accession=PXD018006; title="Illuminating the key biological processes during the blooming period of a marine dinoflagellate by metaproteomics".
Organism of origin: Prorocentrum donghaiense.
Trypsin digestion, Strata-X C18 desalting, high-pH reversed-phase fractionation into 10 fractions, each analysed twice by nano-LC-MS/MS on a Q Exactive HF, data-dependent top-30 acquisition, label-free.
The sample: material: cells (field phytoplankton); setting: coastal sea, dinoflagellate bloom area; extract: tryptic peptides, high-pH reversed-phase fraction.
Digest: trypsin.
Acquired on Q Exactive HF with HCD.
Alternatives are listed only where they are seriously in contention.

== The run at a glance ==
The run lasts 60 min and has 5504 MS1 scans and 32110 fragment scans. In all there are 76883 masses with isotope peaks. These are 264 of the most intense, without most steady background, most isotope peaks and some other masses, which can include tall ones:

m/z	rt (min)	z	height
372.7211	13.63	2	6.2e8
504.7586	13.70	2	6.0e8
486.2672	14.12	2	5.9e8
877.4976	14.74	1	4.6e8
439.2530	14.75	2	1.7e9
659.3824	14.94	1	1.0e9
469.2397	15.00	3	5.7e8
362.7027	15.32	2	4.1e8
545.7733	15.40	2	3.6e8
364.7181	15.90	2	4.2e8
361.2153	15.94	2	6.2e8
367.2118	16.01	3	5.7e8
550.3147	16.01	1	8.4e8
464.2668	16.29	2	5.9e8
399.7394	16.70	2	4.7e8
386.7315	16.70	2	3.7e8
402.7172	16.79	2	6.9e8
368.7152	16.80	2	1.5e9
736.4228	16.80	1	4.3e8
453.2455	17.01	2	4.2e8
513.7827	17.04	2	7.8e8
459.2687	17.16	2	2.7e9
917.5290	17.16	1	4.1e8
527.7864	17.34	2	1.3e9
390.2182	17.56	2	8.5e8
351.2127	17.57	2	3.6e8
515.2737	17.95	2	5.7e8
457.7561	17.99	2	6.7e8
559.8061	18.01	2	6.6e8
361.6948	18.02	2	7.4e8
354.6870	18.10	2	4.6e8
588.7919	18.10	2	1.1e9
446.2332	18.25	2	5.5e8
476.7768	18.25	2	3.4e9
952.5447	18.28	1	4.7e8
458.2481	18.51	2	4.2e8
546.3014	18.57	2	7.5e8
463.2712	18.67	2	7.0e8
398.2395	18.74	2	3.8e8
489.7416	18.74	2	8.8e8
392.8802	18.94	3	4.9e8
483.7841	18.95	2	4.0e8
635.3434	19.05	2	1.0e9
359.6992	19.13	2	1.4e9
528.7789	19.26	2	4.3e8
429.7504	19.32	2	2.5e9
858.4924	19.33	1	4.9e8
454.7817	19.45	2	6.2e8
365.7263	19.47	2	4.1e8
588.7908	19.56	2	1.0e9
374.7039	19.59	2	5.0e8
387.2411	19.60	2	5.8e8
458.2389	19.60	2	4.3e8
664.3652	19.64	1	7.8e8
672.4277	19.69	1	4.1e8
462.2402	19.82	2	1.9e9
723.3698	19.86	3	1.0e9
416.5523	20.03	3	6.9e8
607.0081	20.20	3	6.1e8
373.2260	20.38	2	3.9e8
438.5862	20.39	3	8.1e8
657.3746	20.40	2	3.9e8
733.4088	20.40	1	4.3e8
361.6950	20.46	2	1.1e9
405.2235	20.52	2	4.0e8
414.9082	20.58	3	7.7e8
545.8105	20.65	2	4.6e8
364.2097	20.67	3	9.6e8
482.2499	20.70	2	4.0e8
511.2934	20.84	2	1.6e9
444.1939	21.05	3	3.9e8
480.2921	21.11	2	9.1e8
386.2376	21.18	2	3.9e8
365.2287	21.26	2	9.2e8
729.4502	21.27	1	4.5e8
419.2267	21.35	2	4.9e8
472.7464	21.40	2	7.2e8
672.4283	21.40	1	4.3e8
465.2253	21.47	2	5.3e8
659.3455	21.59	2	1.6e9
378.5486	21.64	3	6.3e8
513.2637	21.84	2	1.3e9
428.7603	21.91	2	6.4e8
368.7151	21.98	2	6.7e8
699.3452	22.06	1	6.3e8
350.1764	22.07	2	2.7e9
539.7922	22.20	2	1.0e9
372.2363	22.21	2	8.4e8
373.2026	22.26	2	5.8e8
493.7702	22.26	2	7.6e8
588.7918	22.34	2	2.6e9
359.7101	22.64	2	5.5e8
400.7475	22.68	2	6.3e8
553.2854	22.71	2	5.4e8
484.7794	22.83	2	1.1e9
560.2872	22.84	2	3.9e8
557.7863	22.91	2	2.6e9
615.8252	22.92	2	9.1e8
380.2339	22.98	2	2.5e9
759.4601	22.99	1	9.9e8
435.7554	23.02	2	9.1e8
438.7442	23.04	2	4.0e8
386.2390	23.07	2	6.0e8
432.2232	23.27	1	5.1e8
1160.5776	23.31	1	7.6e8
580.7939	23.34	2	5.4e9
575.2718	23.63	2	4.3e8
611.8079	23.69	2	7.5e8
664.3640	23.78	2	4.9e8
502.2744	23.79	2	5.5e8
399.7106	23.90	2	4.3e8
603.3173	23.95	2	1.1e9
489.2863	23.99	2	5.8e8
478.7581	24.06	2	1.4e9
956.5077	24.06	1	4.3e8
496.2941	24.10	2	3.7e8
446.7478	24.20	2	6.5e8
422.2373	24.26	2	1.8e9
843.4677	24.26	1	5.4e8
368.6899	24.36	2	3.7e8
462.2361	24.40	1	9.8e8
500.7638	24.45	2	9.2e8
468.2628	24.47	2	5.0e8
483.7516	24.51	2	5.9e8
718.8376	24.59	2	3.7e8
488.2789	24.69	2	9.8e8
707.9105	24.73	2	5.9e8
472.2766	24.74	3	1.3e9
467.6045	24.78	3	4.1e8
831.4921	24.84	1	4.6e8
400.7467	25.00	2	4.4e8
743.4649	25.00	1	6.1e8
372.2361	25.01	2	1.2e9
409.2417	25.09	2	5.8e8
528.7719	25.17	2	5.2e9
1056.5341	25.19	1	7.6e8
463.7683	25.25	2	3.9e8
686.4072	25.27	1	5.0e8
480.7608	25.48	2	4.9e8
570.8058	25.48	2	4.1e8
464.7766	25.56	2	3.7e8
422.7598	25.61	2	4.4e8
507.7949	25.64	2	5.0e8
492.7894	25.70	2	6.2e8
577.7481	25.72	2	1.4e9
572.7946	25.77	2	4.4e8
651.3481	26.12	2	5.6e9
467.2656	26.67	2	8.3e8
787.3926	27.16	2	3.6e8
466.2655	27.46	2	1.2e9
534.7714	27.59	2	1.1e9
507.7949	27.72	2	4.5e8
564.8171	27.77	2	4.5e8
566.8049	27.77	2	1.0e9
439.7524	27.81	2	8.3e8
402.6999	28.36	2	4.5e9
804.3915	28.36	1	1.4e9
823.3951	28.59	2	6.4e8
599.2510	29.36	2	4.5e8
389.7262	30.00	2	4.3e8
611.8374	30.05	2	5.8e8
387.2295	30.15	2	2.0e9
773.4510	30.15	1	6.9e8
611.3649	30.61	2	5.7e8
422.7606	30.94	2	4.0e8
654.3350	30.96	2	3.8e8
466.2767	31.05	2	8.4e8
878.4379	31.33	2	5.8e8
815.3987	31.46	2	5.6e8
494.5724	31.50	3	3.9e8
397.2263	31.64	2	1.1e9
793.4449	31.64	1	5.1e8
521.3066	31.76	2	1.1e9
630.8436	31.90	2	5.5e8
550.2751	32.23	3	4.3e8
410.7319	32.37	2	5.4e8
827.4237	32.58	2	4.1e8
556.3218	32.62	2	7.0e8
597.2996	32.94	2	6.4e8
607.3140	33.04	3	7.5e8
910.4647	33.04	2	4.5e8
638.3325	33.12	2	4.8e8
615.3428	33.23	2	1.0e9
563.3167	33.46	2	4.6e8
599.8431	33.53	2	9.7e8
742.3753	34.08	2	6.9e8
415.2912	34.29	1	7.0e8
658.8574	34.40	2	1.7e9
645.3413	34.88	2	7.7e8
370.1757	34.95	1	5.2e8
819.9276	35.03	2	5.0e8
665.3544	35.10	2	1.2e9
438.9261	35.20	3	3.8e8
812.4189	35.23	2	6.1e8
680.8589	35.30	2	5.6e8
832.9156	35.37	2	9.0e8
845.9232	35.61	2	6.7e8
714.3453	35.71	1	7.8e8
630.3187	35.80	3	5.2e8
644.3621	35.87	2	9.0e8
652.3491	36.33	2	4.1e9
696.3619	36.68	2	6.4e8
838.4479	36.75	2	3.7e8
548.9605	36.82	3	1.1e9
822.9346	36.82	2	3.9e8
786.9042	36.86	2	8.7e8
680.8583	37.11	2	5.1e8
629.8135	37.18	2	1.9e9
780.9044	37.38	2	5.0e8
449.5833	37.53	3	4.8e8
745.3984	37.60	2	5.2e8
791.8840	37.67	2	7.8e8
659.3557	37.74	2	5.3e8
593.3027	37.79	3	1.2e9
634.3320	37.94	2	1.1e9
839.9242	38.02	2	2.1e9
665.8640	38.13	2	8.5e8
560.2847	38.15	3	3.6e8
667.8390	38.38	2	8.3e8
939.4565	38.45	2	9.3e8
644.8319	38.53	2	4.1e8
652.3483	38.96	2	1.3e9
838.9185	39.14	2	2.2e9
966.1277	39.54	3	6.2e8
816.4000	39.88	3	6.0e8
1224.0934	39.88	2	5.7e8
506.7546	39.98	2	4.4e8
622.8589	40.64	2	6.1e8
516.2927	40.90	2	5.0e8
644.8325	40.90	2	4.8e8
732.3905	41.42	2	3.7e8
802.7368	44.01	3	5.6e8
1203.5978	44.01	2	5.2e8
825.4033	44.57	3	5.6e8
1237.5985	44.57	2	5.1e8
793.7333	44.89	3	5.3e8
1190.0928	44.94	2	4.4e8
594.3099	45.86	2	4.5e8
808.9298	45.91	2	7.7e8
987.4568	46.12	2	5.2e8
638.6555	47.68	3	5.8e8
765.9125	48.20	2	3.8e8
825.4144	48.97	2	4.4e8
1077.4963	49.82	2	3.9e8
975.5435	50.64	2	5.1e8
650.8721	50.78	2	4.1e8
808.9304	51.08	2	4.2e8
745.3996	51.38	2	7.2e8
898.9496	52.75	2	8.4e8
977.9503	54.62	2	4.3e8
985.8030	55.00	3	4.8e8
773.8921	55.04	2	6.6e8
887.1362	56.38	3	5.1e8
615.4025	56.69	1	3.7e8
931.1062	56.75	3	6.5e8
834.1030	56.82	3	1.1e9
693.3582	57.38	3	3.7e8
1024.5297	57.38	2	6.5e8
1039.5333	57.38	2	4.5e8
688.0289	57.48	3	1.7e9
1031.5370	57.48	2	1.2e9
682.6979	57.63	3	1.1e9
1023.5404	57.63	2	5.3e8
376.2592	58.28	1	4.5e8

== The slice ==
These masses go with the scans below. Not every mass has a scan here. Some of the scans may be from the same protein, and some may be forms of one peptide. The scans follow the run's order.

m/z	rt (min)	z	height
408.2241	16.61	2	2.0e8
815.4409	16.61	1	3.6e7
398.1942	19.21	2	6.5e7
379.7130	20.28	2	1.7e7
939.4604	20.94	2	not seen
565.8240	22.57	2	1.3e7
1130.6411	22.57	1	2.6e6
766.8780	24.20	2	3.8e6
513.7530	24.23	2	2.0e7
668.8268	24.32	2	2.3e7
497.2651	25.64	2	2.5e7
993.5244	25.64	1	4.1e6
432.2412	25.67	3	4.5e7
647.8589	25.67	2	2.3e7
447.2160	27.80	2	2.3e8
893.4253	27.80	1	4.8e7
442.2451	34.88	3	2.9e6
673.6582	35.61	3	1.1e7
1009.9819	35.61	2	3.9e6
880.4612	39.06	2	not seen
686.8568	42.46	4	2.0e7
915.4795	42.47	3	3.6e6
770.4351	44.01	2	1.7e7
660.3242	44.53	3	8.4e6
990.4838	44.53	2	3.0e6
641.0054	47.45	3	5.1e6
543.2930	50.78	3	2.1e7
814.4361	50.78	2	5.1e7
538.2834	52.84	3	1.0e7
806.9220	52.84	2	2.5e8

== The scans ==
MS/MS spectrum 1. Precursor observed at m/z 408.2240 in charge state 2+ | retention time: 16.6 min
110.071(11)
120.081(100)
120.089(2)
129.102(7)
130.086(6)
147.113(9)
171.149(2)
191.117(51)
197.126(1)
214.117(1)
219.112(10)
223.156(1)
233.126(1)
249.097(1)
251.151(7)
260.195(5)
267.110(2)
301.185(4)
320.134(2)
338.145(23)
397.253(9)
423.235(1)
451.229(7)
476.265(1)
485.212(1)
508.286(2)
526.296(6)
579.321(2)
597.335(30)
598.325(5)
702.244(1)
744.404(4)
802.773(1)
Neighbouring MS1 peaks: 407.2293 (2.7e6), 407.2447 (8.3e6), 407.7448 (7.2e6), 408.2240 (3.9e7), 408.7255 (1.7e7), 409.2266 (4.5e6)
Identified fragments:
110.071 immonium H
120.081 immonium F
129.102 y1-H2O
130.086 y1-NH3
147.113 y1
191.117 a2
219.112 b2
223.156 internal-HL-CO
249.097 internal-EH-H2O
251.151 internal-HL
260.195 y2
267.110 internal-EH
320.134 internal-AEH-H2O
338.145 internal-AEH
397.253 y3
451.229 internal-AEHL
485.212 internal-FAEH
508.286 y4-H2O
526.296 y4
579.321 y5-H2O
597.335 y5
744.404 y6
First choice: AFAEHLK (99%)

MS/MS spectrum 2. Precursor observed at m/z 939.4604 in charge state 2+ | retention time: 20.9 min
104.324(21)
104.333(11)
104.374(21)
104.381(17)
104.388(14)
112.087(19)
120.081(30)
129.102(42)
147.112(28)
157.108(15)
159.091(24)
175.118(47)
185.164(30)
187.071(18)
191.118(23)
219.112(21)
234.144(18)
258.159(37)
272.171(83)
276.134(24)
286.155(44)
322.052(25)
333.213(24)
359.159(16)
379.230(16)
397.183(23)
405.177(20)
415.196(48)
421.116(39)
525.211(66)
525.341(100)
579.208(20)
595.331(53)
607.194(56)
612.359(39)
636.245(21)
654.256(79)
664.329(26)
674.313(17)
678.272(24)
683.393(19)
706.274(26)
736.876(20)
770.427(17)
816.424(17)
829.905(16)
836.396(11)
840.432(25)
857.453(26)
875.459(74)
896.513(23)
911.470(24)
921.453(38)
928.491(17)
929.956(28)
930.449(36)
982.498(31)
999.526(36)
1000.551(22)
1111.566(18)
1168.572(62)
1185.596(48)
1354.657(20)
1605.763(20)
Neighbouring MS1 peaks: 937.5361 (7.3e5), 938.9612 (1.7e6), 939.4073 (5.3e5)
Identified fragments:
112.087 immonium R-NH3
120.081 immonium F
157.108 y1-H2O
175.118 y1
187.071 internal-GE
191.118 a2
219.112 b2
272.171 y2
276.134 b3
405.177 b4
595.331 y5-NH3
612.359 y5
674.313 b7-H2O
683.393 y6
736.876 y15++
770.427 y7
829.905 y17++
840.432 y8-NH3
857.453 y8
911.470 y9-NH3
928.491 y9
929.956 parent-H2O++
930.449 parent-NH3++
982.498 y10-NH3
999.526 y10
1168.572 y12-NH3
1185.596 y12
1354.657 y14-NH3
1605.763 b17
First choice: FAGETSVGEAASSAPSRPR at M+1 (99%)

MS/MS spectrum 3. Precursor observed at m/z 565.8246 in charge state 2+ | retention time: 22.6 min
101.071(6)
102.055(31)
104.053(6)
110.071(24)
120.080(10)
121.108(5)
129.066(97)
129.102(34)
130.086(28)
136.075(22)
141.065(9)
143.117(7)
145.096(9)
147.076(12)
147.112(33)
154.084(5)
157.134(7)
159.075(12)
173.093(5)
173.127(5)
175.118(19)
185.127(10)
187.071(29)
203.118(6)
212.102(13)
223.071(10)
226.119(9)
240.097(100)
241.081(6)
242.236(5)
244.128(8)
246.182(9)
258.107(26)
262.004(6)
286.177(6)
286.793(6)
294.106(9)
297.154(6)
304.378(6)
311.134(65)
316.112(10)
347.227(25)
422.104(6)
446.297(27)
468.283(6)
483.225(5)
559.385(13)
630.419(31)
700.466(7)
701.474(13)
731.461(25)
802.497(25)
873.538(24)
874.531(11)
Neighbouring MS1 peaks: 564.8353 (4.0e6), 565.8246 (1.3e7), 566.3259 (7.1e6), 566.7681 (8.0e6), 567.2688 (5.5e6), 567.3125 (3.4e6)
Identified fragments:
101.071 immonium Q
102.055 a1
129.102 y1-H2O
130.086 y1-NH3
145.096 internal-AT-CO
147.112 y1
157.134 internal-AI-CO
173.093 internal-AT
185.127 internal-AI
226.119 internal-AAT-H2O
240.097 b2-H2O
241.081 b2-NH3
244.128 internal-AAT
246.182 y2
258.107 b2
286.177 internal-TAI
311.134 b3-H2O
347.227 y3
446.297 y4
483.225 b5-H2O
559.385 y5
630.419 y6
731.461 y7
802.497 y8
873.538 y9
First choice: EQAATAIVTVK (99%)

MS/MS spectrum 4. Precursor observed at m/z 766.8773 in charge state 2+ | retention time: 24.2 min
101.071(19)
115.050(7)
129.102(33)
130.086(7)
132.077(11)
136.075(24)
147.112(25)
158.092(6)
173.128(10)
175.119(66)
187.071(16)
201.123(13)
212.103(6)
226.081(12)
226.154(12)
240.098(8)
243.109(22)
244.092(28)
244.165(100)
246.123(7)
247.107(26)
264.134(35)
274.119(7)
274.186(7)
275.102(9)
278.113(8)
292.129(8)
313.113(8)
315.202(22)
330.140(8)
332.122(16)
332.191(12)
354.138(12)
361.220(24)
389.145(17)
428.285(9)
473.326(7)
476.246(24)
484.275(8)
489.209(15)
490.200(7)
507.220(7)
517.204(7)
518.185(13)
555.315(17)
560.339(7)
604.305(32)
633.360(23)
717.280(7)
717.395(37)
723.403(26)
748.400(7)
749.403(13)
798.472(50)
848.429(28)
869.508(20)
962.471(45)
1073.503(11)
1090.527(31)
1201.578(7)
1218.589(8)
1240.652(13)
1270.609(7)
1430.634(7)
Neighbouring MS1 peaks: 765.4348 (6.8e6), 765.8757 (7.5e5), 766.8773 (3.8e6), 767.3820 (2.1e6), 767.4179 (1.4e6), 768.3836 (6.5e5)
Identified fragments:
101.071 immonium Q
158.092 y1-NH3
173.128 a2
175.119 y1
201.123 b2
274.186 y2
330.140 internal-SNQ
361.220 y3
476.246 y4
604.305 y5
717.395 y6
848.429 y7
962.471 y8
1073.503 y9-NH3
1090.527 y9
1218.589 y10
First choice: LSNQQNMLQDSVR (99%)

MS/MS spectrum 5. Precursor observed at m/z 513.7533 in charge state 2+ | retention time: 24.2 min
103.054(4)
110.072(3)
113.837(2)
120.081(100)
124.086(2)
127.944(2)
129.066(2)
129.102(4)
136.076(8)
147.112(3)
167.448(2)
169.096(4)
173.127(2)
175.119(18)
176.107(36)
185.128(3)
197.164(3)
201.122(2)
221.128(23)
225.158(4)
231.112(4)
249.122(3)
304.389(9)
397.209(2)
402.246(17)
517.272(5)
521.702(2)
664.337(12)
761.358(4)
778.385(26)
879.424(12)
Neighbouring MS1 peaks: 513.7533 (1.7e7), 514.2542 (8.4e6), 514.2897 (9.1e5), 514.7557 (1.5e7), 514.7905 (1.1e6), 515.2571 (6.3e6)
Identified fragments:
120.081 immonium F
175.119 y1
221.128 a2
231.112 b2-H2O
249.122 b2
402.246 y3
517.272 y4
664.337 y5
761.358 y6-NH3
778.385 y6
879.424 y7
First choice: FTNFDQVR (99%)

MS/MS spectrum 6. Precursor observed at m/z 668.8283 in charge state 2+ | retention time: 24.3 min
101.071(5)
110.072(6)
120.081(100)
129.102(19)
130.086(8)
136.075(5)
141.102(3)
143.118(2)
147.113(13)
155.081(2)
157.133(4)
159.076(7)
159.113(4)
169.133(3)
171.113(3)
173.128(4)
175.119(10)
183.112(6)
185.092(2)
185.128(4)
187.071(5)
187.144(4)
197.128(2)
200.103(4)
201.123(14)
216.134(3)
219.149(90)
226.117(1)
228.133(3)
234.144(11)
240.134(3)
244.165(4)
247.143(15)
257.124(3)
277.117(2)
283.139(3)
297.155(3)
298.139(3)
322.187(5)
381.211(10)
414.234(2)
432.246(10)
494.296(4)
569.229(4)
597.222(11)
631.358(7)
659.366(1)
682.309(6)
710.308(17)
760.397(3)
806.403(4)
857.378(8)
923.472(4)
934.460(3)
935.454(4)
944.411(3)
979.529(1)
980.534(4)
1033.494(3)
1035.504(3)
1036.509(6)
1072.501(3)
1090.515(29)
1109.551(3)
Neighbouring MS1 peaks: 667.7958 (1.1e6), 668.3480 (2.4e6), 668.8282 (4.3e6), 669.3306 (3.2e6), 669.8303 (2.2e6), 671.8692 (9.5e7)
Identified fragments: no ion series assigned
First choice: no peptide assigned

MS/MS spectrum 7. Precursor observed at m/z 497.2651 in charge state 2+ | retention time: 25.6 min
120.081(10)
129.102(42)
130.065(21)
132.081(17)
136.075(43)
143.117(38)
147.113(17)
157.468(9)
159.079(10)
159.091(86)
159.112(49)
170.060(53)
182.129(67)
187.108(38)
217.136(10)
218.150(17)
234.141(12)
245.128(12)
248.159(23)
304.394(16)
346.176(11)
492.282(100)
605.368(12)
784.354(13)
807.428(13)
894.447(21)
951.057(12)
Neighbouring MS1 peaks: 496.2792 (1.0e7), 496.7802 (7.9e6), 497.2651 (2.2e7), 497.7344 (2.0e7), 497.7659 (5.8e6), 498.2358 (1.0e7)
Identified fragments:
120.081 immonium F
129.102 y1-H2O
147.113 y1
159.112 a2
187.108 b2
248.159 y2
346.176 internal-PFT
492.282 y4
605.368 y5
807.428 y7
894.447 y8
First choice: VSSDIPFTK (95%)

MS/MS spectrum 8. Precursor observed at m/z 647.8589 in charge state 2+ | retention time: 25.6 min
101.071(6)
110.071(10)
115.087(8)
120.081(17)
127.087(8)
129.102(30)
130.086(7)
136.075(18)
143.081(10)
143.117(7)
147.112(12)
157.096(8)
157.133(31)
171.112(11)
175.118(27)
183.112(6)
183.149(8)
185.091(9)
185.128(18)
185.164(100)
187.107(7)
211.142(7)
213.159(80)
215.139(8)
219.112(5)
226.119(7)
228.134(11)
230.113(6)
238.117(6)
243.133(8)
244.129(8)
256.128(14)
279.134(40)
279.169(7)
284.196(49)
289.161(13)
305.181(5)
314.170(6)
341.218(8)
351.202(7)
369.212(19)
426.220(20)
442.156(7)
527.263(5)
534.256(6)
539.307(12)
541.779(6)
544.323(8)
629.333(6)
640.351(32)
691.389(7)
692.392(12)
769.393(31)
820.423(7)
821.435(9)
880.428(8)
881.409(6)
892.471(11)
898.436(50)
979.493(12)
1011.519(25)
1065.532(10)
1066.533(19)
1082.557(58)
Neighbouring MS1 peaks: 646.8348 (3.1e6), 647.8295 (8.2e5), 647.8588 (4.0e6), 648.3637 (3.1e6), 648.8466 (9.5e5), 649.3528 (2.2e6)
Identified fragments:
110.071 immonium H
143.117 internal-VA-CO
157.133 internal-AL-CO
171.112 internal-VA
175.118 y1
185.128 internal-AL
185.164 a2
213.159 b2
215.139 internal-TL
243.133 internal-LE
284.196 b3
289.161 y2
314.170 internal-ALE
426.220 y3
539.307 y4
541.779 y9++
640.351 y5
769.393 y6
880.428 y7-H2O
881.409 y7-NH3
898.436 y7
1011.519 y8
1065.532 y9-NH3
1082.557 y9
First choice: LVALEETLHNR (99%)

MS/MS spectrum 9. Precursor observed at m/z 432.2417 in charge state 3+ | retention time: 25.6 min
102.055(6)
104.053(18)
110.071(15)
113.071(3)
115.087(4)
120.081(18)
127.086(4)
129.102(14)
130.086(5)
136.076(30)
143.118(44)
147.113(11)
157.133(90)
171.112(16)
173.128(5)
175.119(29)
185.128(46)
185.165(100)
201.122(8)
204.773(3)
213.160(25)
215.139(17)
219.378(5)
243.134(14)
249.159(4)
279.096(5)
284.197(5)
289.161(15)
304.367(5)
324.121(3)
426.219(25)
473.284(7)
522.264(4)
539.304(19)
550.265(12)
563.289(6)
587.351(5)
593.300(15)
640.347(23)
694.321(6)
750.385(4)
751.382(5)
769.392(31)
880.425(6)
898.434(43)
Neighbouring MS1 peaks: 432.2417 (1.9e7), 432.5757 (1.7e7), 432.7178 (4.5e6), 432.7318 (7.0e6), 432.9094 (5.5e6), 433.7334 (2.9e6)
Same neutral mass as scan 8, in a different charge state and at about the same time. Shared peaks include scan 8's b3, y1, y2, y3, y4, y5, y6 and y7.
Identified fragments:
102.055 immonium E
110.071 immonium H
143.118 internal-VA-CO
157.133 internal-AL-CO
171.112 internal-VA
175.119 y1
185.128 internal-AL
185.165 a2
213.160 b2
215.139 internal-TL
243.134 internal-LE
284.197 b3
289.161 y2
426.219 y3
539.304 y4
640.347 y5
751.382 y6-H2O
769.392 y6
880.425 y7-H2O
898.434 y7
First choice: LVALEETLHNR (99%)

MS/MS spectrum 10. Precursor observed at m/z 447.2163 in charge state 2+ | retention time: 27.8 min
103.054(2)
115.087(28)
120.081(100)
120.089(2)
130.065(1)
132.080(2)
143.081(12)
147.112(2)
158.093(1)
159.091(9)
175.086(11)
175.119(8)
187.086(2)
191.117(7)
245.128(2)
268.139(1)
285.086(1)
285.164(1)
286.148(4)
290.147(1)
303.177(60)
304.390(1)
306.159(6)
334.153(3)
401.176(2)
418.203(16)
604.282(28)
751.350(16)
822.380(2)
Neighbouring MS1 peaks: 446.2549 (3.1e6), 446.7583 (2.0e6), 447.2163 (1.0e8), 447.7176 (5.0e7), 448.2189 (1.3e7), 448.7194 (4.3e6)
Identified fragments:
115.087 a2
120.081 immonium F
143.081 b2
158.093 y1-NH3
159.091 immonium W
175.119 y1
285.164 y2-H2O
286.148 y2-NH3
290.147 b3
303.177 y2
306.159 internal-FW-CO
334.153 internal-FW
401.176 y3-NH3
418.203 y3
604.282 y4
751.350 y5
822.380 y6
First choice: AAFWDQR (95%)

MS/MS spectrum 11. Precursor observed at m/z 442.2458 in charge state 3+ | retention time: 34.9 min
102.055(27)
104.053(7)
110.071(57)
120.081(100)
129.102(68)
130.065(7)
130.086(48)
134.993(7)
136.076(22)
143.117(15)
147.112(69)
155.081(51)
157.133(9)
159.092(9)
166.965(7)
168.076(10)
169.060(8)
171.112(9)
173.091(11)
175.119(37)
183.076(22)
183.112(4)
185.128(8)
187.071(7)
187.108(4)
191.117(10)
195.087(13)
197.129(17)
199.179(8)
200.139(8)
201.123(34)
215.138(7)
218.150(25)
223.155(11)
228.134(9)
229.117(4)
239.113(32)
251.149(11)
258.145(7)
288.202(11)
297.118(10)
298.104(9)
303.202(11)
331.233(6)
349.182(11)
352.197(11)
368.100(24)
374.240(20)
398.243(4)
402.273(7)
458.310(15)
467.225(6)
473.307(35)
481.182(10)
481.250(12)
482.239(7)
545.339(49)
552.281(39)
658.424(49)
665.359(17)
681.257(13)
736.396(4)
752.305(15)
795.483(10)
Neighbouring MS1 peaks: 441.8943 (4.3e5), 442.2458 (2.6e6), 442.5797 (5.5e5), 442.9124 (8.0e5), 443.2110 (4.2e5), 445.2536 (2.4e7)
Identified fragments:
102.055 a1
110.071 immonium H
173.091 a2
175.119 y1
183.076 b2-H2O
258.145 internal-ISG
288.202 y2
298.104 b3-H2O
352.197 internal-LTH
398.243 y7++
458.310 y4
467.225 internal-DLTH
545.339 y5
658.424 y6
795.483 y7
First choice: EADLTHISGLIR (99%)

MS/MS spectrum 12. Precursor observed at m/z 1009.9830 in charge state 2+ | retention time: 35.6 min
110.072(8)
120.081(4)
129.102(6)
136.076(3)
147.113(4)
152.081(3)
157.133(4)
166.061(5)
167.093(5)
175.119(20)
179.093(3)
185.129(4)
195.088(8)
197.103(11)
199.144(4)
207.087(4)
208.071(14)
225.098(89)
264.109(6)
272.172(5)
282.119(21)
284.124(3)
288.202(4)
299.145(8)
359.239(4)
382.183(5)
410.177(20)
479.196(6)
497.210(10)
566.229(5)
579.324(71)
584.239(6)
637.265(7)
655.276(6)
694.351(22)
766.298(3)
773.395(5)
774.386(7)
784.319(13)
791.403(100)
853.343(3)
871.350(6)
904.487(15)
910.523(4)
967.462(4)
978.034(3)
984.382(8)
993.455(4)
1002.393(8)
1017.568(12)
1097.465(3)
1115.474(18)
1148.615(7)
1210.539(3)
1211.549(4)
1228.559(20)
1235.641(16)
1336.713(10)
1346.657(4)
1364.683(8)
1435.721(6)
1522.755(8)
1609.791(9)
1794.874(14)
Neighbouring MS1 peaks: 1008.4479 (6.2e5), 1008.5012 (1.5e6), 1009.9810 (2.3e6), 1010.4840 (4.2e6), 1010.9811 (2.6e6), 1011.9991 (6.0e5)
Identified fragments:
110.072 immonium H
136.076 immonium Y
157.133 internal-AL-CO
167.093 internal-HG-CO
175.119 y1
185.129 internal-AL
195.088 internal-HG
197.103 a2
207.087 b2-H2O
225.098 b2
264.109 b3-H2O
282.119 b3
288.202 y2
359.239 y3
382.183 a4
410.177 b4
479.196 b5-H2O
497.210 b5
566.229 b6-H2O
579.324 y5
584.239 b6
637.265 b7-H2O
655.276 b7
694.351 y6
784.319 b8
791.403 y7
853.343 b9-H2O
871.350 b9
904.487 y8
984.382 b10-H2O
1002.393 b10
1017.568 y9
1097.465 b11-H2O
1115.474 b11
1148.615 y10
1210.539 b12-H2O
1211.549 b12-H2O M+1
1228.559 b12
1235.641 y11
1364.683 y12
1435.721 y13
1522.755 y14
1609.791 y15
1794.874 y17
First choice: SHGQSSAESMLLPN[Deamidated]GYALR (99%)

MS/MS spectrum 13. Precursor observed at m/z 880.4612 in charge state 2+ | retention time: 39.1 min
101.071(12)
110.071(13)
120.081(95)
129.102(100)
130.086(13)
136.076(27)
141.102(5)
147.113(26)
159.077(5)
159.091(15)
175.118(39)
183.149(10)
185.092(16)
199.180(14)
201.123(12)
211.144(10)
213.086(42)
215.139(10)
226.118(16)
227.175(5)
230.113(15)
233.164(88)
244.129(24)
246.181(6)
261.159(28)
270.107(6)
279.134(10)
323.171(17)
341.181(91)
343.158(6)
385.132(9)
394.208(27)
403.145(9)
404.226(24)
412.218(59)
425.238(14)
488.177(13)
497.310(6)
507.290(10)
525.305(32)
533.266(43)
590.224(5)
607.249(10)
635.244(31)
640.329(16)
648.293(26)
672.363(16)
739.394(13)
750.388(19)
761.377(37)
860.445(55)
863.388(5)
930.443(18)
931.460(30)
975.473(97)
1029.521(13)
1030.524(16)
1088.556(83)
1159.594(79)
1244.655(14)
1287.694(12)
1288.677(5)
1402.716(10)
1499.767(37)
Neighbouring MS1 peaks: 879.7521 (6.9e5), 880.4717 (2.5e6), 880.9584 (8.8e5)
Identified fragments:
120.081 immonium F
159.077 internal-TG
175.118 y1
183.149 internal-LP-CO
185.092 internal-PD-CO
211.144 internal-LP
213.086 internal-PD
230.113 internal-TGA
233.164 a2
244.129 internal-DK
261.159 b2
341.181 internal-PDK
403.145 internal-DETG
404.226 y4
412.218 internal-PDKA
525.305 internal-PDKAI
533.266 y5
640.329 internal-PDKAID
648.293 y6
750.388 y14++
761.377 y7
860.445 y8
975.473 y9
1088.556 y10
1159.594 y11
1287.694 y12
1402.716 y13
1499.767 y14
First choice: FLPDKAIDVLDETGAR (99%)

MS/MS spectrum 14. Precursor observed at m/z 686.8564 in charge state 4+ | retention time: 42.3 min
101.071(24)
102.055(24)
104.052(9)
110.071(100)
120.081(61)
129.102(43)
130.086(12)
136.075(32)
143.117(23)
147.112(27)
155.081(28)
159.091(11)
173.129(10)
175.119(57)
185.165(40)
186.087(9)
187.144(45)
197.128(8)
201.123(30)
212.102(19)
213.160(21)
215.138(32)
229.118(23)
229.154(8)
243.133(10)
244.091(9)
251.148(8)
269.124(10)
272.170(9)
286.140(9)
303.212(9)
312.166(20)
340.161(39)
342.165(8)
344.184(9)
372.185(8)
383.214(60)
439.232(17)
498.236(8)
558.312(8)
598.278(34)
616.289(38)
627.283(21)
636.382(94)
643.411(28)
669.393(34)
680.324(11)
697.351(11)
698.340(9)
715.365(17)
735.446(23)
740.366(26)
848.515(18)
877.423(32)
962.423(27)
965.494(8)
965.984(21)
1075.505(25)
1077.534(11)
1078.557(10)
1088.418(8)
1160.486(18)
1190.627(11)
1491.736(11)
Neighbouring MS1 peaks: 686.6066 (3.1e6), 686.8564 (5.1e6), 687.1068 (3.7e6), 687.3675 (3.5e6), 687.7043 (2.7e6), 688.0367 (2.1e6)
Identified fragments:
102.055 immonium E
110.071 immonium H
175.119 y1
186.087 internal-GGA
187.144 a2
197.128 b2-H2O
212.102 internal-PGG
215.138 b2
269.124 internal-PGGG
340.161 internal-PGGGA
344.184 b3
372.185 internal-SNAV
383.214 y3
439.232 internal-PGGGAV
498.236 y4
598.278 b6-H2O
616.289 b6
627.283 y5
697.351 b7-H2O
698.340 b7-NH3
715.365 b7
740.366 y6
877.423 y7
965.494 y19++
1077.534 y9
1190.627 y10
1491.736 y13
First choice: TLESNAVVPGGGAVETALSLHLEDHAR at M+1 (99%)

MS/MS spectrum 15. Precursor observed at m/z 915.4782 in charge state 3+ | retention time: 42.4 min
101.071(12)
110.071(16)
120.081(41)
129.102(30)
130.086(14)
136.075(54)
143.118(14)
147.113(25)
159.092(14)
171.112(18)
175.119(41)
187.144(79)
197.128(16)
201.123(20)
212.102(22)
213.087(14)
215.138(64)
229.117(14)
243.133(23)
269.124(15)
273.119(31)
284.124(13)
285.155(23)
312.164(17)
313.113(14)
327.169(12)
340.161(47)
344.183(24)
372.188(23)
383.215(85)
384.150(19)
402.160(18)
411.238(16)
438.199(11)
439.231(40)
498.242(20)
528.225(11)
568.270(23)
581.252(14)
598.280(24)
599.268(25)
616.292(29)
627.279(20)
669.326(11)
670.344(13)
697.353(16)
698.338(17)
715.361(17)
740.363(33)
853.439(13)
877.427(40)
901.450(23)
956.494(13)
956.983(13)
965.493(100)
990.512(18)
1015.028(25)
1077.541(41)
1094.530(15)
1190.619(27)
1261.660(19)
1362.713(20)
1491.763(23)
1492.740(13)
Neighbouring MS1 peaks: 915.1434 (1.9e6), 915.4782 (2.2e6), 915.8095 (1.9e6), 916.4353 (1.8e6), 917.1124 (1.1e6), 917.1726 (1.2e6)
Identified fragments:
110.071 immonium H
143.118 internal-AV-CO
171.112 internal-AV
175.119 y1
187.144 a2
197.128 b2-H2O
201.123 internal-LS
212.102 internal-PGG
215.138 b2
229.117 internal-VE
243.133 internal-LE
269.124 internal-PGGG
273.119 internal-SNA
285.155 internal-NAV
340.161 internal-PGGGA
344.183 b3
372.188 internal-SNAV
383.215 y3
402.160 internal-ESNA
439.231 internal-PGGGAV
498.242 y4
528.225 b5-NH3
598.280 b6-H2O
599.268 b6-NH3
616.292 b6
627.279 y5
697.353 b7-H2O
698.338 b7-NH3
715.361 b7
740.363 y6
877.427 y7
956.494 y19-H2O++
956.983 y19-NH3++
965.493 y19++
990.512 y8
1015.028 y20++
1077.541 y9
1190.619 y10
1261.660 y11
1362.713 y12
1491.763 y13
First choice: TLESNAVVPGGGAVETALSLHLEDHAR at M+1 (99%)

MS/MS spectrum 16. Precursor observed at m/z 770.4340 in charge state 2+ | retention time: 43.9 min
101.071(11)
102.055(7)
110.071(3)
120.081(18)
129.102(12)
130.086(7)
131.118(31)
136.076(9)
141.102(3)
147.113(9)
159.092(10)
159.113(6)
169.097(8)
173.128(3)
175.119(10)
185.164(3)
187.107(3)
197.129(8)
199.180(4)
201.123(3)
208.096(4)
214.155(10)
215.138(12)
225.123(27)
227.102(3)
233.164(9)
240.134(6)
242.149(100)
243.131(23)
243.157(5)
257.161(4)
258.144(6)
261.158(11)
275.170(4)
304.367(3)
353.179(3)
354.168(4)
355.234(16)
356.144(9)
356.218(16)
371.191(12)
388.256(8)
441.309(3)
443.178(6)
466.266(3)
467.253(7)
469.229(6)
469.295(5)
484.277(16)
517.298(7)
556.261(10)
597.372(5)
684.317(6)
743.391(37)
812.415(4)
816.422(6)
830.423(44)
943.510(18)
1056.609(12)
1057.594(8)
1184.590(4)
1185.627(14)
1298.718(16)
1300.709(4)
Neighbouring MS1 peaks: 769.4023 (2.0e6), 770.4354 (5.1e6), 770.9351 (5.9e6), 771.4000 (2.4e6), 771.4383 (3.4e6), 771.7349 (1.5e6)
Identified fragments:
101.071 immonium Q
102.055 immonium E
129.102 y1-H2O
130.086 y1-NH3
147.113 y1
173.128 internal-IS-CO
201.123 internal-IS
214.155 a2
225.123 b2-NH3
227.102 internal-PE
242.149 b2
257.161 y2-H2O
258.144 y2-NH3
275.170 y2
353.179 internal-QLE-H2O
355.234 b3
356.144 internal-PEE
356.218 internal-LEL
371.191 internal-QLE
388.256 y3
443.178 internal-SPEE
466.266 b4-H2O
467.253 b4-NH3
469.229 internal-PEEL
484.277 b4
517.298 y4
743.391 y6
812.415 y7-H2O
830.423 y7
943.510 y8
1185.627 y10
1298.718 y11
First choice: IQLELISPEELQK (99%)

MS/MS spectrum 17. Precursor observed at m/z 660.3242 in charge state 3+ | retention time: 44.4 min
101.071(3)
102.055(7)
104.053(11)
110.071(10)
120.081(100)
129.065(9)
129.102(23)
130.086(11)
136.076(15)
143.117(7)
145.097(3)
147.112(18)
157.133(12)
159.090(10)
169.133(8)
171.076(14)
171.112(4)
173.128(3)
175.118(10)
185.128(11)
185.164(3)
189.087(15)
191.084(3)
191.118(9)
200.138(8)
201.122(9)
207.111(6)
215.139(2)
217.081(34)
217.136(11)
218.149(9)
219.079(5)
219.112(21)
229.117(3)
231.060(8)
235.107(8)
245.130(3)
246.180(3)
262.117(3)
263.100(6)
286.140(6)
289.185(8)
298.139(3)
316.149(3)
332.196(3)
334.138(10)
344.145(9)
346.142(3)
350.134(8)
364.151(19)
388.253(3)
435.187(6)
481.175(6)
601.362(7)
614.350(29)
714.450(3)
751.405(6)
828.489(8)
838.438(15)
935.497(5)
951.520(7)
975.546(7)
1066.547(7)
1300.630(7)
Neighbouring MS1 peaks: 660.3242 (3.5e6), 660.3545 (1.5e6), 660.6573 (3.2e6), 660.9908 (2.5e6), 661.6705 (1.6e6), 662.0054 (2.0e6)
Identified fragments:
102.055 immonium E
104.053 immonium M
110.071 immonium H
120.081 immonium F
129.102 y1-H2O
130.086 y1-NH3
143.117 internal-VA-CO
145.097 y3++
147.112 y1
157.133 internal-AL-CO
171.112 internal-VA
185.128 internal-AL
189.087 a2
191.084 internal-MS-CO
191.118 internal-FA-CO
200.138 y2-H2O
201.122 y2-NH3
207.111 internal-SF-CO
217.081 b2
217.136 internal-LM-CO
218.149 y2
219.079 internal-MS
219.112 internal-FA
229.117 internal-DI
235.107 internal-SF
245.130 internal-LM
263.100 internal-DF
289.185 y3
298.139 internal-DIS-H2O
316.149 internal-DIS
332.196 internal-FAL
334.138 internal-DFA
346.142 b3-H2O
350.134 internal-SFD
364.151 b3
388.253 y4
435.187 b4
481.175 internal-MSFD
614.350 y6
751.405 y7
838.438 y8
951.520 y9
1066.547 y10
First choice: TDFALMSFDISHPEVAAK (99%)

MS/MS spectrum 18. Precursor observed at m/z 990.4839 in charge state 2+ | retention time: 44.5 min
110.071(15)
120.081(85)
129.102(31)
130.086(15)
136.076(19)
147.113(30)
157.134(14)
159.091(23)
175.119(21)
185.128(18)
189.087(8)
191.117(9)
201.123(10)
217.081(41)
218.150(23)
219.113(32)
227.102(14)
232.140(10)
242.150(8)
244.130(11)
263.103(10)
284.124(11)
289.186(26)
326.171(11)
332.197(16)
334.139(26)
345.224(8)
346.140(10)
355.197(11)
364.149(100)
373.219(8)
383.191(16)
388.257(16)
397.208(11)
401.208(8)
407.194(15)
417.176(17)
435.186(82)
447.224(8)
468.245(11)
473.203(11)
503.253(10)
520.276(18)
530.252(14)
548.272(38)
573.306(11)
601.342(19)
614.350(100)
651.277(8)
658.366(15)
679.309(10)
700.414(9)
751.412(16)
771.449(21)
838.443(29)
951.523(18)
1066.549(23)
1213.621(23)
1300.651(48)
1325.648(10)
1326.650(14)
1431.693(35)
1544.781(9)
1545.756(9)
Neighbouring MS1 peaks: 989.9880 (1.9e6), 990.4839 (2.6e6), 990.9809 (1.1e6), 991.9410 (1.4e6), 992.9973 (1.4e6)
Identified fragments:
110.071 immonium H
120.081 immonium F
129.102 y1-H2O
130.086 y1-NH3
147.113 y1
157.134 internal-AL-CO
185.128 internal-AL
189.087 a2
191.117 internal-FA-CO
201.123 y2-NH3
217.081 b2
218.150 y2
219.113 internal-FA
227.102 internal-PE
242.150 internal-VAA
263.103 internal-DF
289.186 y3
326.171 internal-PEV
332.197 internal-FAL
334.139 internal-DFA
346.140 b3-H2O
364.149 b3
388.257 y4
397.208 internal-PEVA
407.194 a4
417.176 b4-H2O
435.186 b4
447.224 internal-DFAL
468.245 internal-PEVAA
520.276 a5
548.272 b5
614.350 y6
679.309 b6
751.412 y7
838.443 y8
951.523 y9
1066.549 y10
1213.621 y11
1300.651 y12
1431.693 y13
1544.781 y14
First choice: TDFALMSFDISHPEVAAK at M+1 (99%)

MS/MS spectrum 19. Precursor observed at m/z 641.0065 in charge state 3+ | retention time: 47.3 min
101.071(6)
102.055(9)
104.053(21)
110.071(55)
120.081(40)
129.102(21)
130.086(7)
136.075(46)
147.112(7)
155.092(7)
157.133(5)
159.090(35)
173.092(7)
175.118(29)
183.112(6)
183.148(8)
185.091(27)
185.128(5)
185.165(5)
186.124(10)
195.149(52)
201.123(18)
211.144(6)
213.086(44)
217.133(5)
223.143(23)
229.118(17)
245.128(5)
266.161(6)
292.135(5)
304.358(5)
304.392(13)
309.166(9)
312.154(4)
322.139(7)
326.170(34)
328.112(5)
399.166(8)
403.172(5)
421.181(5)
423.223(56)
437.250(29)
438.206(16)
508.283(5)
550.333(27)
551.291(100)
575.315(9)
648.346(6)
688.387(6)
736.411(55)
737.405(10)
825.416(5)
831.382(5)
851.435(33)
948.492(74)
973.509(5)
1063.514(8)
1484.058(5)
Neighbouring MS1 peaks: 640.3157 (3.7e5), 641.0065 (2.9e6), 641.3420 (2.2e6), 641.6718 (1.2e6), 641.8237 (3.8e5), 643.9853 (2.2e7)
Identified fragments:
102.055 immonium E
110.071 immonium H
136.075 immonium Y
159.090 immonium W
175.118 y1
183.148 internal-LP-CO
185.091 internal-DP-CO
201.123 internal-LD-CO
211.144 internal-LP
213.086 internal-DP
229.118 internal-LD
292.135 b2-NH3
309.166 b2
326.170 internal-PLD
328.112 internal-DPD
399.166 internal-PDW
421.181 b3-NH3
423.223 internal-PPLD
437.250 y3
438.206 b3
550.333 y4
551.291 b4
648.346 b5
736.411 y5
851.435 y6
948.492 y7
973.509 b8
1063.514 y8
First choice: [Carbamyl]-HKELPPLDPDWLYVR (45%); alternatively HK[Carbamyl]ELPPLDPDWLYVR (45%); alternatively something unlisted (10%)
Positional isomers that this scan does not fully resolve.

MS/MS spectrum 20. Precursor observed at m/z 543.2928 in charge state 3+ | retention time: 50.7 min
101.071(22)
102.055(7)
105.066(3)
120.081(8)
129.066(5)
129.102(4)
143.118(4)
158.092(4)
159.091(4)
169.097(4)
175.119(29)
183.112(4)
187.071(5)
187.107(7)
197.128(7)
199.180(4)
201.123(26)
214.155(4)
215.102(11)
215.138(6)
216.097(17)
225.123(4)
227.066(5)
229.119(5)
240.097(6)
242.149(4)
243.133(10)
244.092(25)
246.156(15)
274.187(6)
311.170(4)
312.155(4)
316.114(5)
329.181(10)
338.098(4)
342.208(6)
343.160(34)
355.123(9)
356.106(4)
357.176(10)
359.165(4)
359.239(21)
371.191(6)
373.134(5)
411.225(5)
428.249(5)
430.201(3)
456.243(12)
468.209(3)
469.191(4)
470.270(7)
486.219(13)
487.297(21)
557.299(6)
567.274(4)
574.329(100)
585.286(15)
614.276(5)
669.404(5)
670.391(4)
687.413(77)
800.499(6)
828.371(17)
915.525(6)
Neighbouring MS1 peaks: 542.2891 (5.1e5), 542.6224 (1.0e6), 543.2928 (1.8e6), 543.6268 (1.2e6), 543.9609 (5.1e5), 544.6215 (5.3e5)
Identified fragments:
101.071 immonium Q
102.055 immonium E
158.092 y1-NH3
175.119 y1
183.112 internal-LS-H2O
187.107 a2
201.123 internal-LS
214.155 internal-QL-CO
215.102 b2
215.138 internal-LE-CO
216.097 internal-SQ
225.123 internal-LE-H2O
229.119 internal-DI
242.149 internal-QL
243.133 internal-LE
244.092 internal-DQ
246.156 y2
311.170 internal-LSQ-H2O
329.181 internal-LSQ
343.160 b3
355.123 internal-EQD-H2O
357.176 internal-DQL
359.239 y3
371.191 internal-QLE
373.134 internal-EQD
428.249 a4
456.243 b4
470.270 y4-NH3
486.219 internal-DQLE
487.297 y4
557.299 y5-NH3
567.274 b5-H2O
574.329 y5
585.286 b5
669.404 y6-H2O
670.391 y6-NH3
687.413 y6
800.499 y7
828.371 b7
915.525 y8
First choice: VDQLEQDILSQIAR (99%)

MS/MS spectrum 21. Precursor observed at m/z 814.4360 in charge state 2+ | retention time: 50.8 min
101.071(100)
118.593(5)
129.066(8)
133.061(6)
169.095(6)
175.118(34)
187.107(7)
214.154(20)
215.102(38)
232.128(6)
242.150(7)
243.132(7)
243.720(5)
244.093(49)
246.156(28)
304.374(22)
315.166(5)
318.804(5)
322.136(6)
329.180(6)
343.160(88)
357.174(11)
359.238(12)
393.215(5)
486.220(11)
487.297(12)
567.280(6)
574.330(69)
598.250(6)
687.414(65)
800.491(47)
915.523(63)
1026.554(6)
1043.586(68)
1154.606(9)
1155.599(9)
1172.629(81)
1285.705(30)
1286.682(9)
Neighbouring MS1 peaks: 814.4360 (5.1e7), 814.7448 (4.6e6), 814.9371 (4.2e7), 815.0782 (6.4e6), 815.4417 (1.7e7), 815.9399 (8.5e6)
Same neutral mass as scan 20, in a different charge state and at about the same time. Recurring here: scan 20's y1, y2, y3, y4, y5, y6, y7 and y8.
Identified fragments:
101.071 immonium Q
175.118 y1
187.107 a2
214.154 internal-QL-CO
215.102 b2
242.150 internal-QL
243.132 internal-LE
244.093 internal-DQ
246.156 y2
315.166 a3
329.180 internal-LSQ
343.160 b3
357.174 internal-DQL
359.238 y3
486.220 internal-DQLE
487.297 y4
567.280 b5-H2O
574.330 y5
687.414 y6
800.491 y7
915.523 y8
1026.554 y9-NH3
1043.586 y9
1154.606 y10-H2O
1155.599 y10-NH3
1172.629 y10
1285.705 y11
First choice: VDQLEQDILSQIAR (99%)

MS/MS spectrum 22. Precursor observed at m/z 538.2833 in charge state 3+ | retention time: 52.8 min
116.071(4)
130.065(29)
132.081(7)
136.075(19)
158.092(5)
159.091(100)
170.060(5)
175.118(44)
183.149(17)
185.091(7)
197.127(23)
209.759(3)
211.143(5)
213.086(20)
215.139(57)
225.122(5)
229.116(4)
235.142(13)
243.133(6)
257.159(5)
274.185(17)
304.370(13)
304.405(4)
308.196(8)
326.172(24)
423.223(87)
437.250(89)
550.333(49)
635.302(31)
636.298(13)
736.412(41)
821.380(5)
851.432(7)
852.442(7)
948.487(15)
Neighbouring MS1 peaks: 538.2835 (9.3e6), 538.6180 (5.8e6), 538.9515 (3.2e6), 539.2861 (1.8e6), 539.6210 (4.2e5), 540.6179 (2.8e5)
Identified fragments:
136.075 immonium Y
158.092 y1-NH3
159.091 immonium W
175.118 y1
183.149 internal-LP-CO
185.091 internal-DP-CO
211.143 internal-LP
213.086 internal-DP
215.139 a2
225.122 b2-H2O
229.116 internal-LD
243.133 b2
257.159 y2-NH3
274.185 y2
308.196 internal-LPP
326.172 internal-PLD
423.223 internal-PPLD
437.250 y3
550.333 y4
635.302 internal-PPLDPD
736.412 y5
851.432 y6
852.442 y6 M+1
948.487 y7
First choice: ELPPLDPDWLYVR (99%)

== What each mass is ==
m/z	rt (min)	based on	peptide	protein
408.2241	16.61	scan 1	AFAEHLK	40S ribosomal protein S19 (A0ABN9QNJ9)
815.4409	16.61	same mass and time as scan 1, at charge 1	AFAEHLK	40S ribosomal protein S19 (A0ABN9QNJ9)
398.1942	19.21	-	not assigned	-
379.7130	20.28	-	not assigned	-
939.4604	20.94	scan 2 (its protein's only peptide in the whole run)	FAGETSVGEAASSAPSRPR at M+1	cGMP-dependent protein kinase (A0ABN9T1W8) (rests on one peptide)
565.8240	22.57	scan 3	EQAATAIVTVK	40S ribosomal protein S19 (A0ABN9QNJ9)
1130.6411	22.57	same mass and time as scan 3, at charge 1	EQAATAIVTVK	40S ribosomal protein S19 (A0ABN9QNJ9)
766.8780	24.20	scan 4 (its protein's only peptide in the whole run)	LSNQQNMLQDSVR	type I protein arginine methyltransferase (A0ABN9SZ22) (rests on one peptide)
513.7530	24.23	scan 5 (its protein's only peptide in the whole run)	FTNFDQVR	Dynamin-type G domain-containing protein (A0ABN9PYD6) (rests on one peptide)
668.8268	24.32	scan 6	not assigned	-
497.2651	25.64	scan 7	VSSDIPFTK	Clp R domain-containing protein (A0ABN9WV57)
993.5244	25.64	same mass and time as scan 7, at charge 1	VSSDIPFTK	Clp R domain-containing protein (A0ABN9WV57)
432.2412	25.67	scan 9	LVALEETLHNR	Clp R domain-containing protein (A0ABN9WV57)
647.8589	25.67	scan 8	LVALEETLHNR	Clp R domain-containing protein (A0ABN9WV57)
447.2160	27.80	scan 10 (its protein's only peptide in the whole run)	AAFWDQR	Uncharacterized protein (A0ABN9RIN4) (rests on one peptide)
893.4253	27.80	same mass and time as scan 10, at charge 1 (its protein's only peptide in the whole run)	AAFWDQR	Uncharacterized protein (A0ABN9RIN4) (rests on one peptide)
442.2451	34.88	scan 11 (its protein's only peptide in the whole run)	EADLTHISGLIR	Uncharacterized protein (A0ABN9WQ72) (rests on one peptide)
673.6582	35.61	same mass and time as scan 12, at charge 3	SHGQSSAESMLLPN[Deamidated]GYALR	T-complex protein 1 subunit alpha (A0ABN9V0R7)
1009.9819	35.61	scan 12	SHGQSSAESMLLPN[Deamidated]GYALR	T-complex protein 1 subunit alpha (A0ABN9V0R7)
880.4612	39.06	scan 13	FLPDKAIDVLDETGAR	Clp R domain-containing protein (A0ABN9WV57)
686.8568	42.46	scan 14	TLESNAVVPGGGAVETALSLHLEDHAR at M+1	T-complex protein 1 subunit alpha (A0ABN9V0R7)
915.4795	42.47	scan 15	TLESNAVVPGGGAVETALSLHLEDHAR at M+1	T-complex protein 1 subunit alpha (A0ABN9V0R7)
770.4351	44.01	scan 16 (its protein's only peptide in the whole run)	IQLELISPEELQK	K Homology domain-containing protein (A0ABN9QLD8) (rests on one peptide)
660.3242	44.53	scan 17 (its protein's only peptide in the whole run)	TDFALMSFDISHPEVAAK	Phospholipase B-like (A0ABN9QJZ9) (rests on one peptide)
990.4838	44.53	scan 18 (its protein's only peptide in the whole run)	TDFALMSFDISHPEVAAK at M+1	Phospholipase B-like (A0ABN9QJZ9) (rests on one peptide)
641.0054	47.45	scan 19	[Carbamyl]-HKELPPLDPDWLYVR (site uncertain)	40S ribosomal protein S19 (A0ABN9QNJ9)
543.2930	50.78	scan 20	VDQLEQDILSQIAR	T-complex protein 1 subunit alpha (A0ABN9V0R7)
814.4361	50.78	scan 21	VDQLEQDILSQIAR	T-complex protein 1 subunit alpha (A0ABN9V0R7)
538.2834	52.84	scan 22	ELPPLDPDWLYVR	40S ribosomal protein S19 (A0ABN9QNJ9)
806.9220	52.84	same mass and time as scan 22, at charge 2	ELPPLDPDWLYVR	40S ribosomal protein S19 (A0ABN9QNJ9)

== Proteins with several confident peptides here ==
- Scans 1, 3, 19 and 22: 4 peptides of 40S ribosomal protein S19 (PCOR1329_LOCUS12747, A0ABN9QNJ9, Prorocentrum cordatum). These scans cover residues 12-22, 32-38 and 57-71 of its 204 residues.
- Scans 7, 8, 9 and 13: 3 peptides of Clp R domain-containing protein (PCOR1329_LOCUS69694, A0ABN9WV57, Prorocentrum cordatum). These scans cover residues 122-130, 444-459 and 592-602 of its 629 residues.
- Scans 12, 14, 15, 20 and 21: 3 peptides of T-complex protein 1 subunit alpha (PCOR1329_LOCUS52851, A0ABN9V0R7, Prorocentrum cordatum). These scans cover residues 141-154, 202-220 and 405-431 of its 547 residues.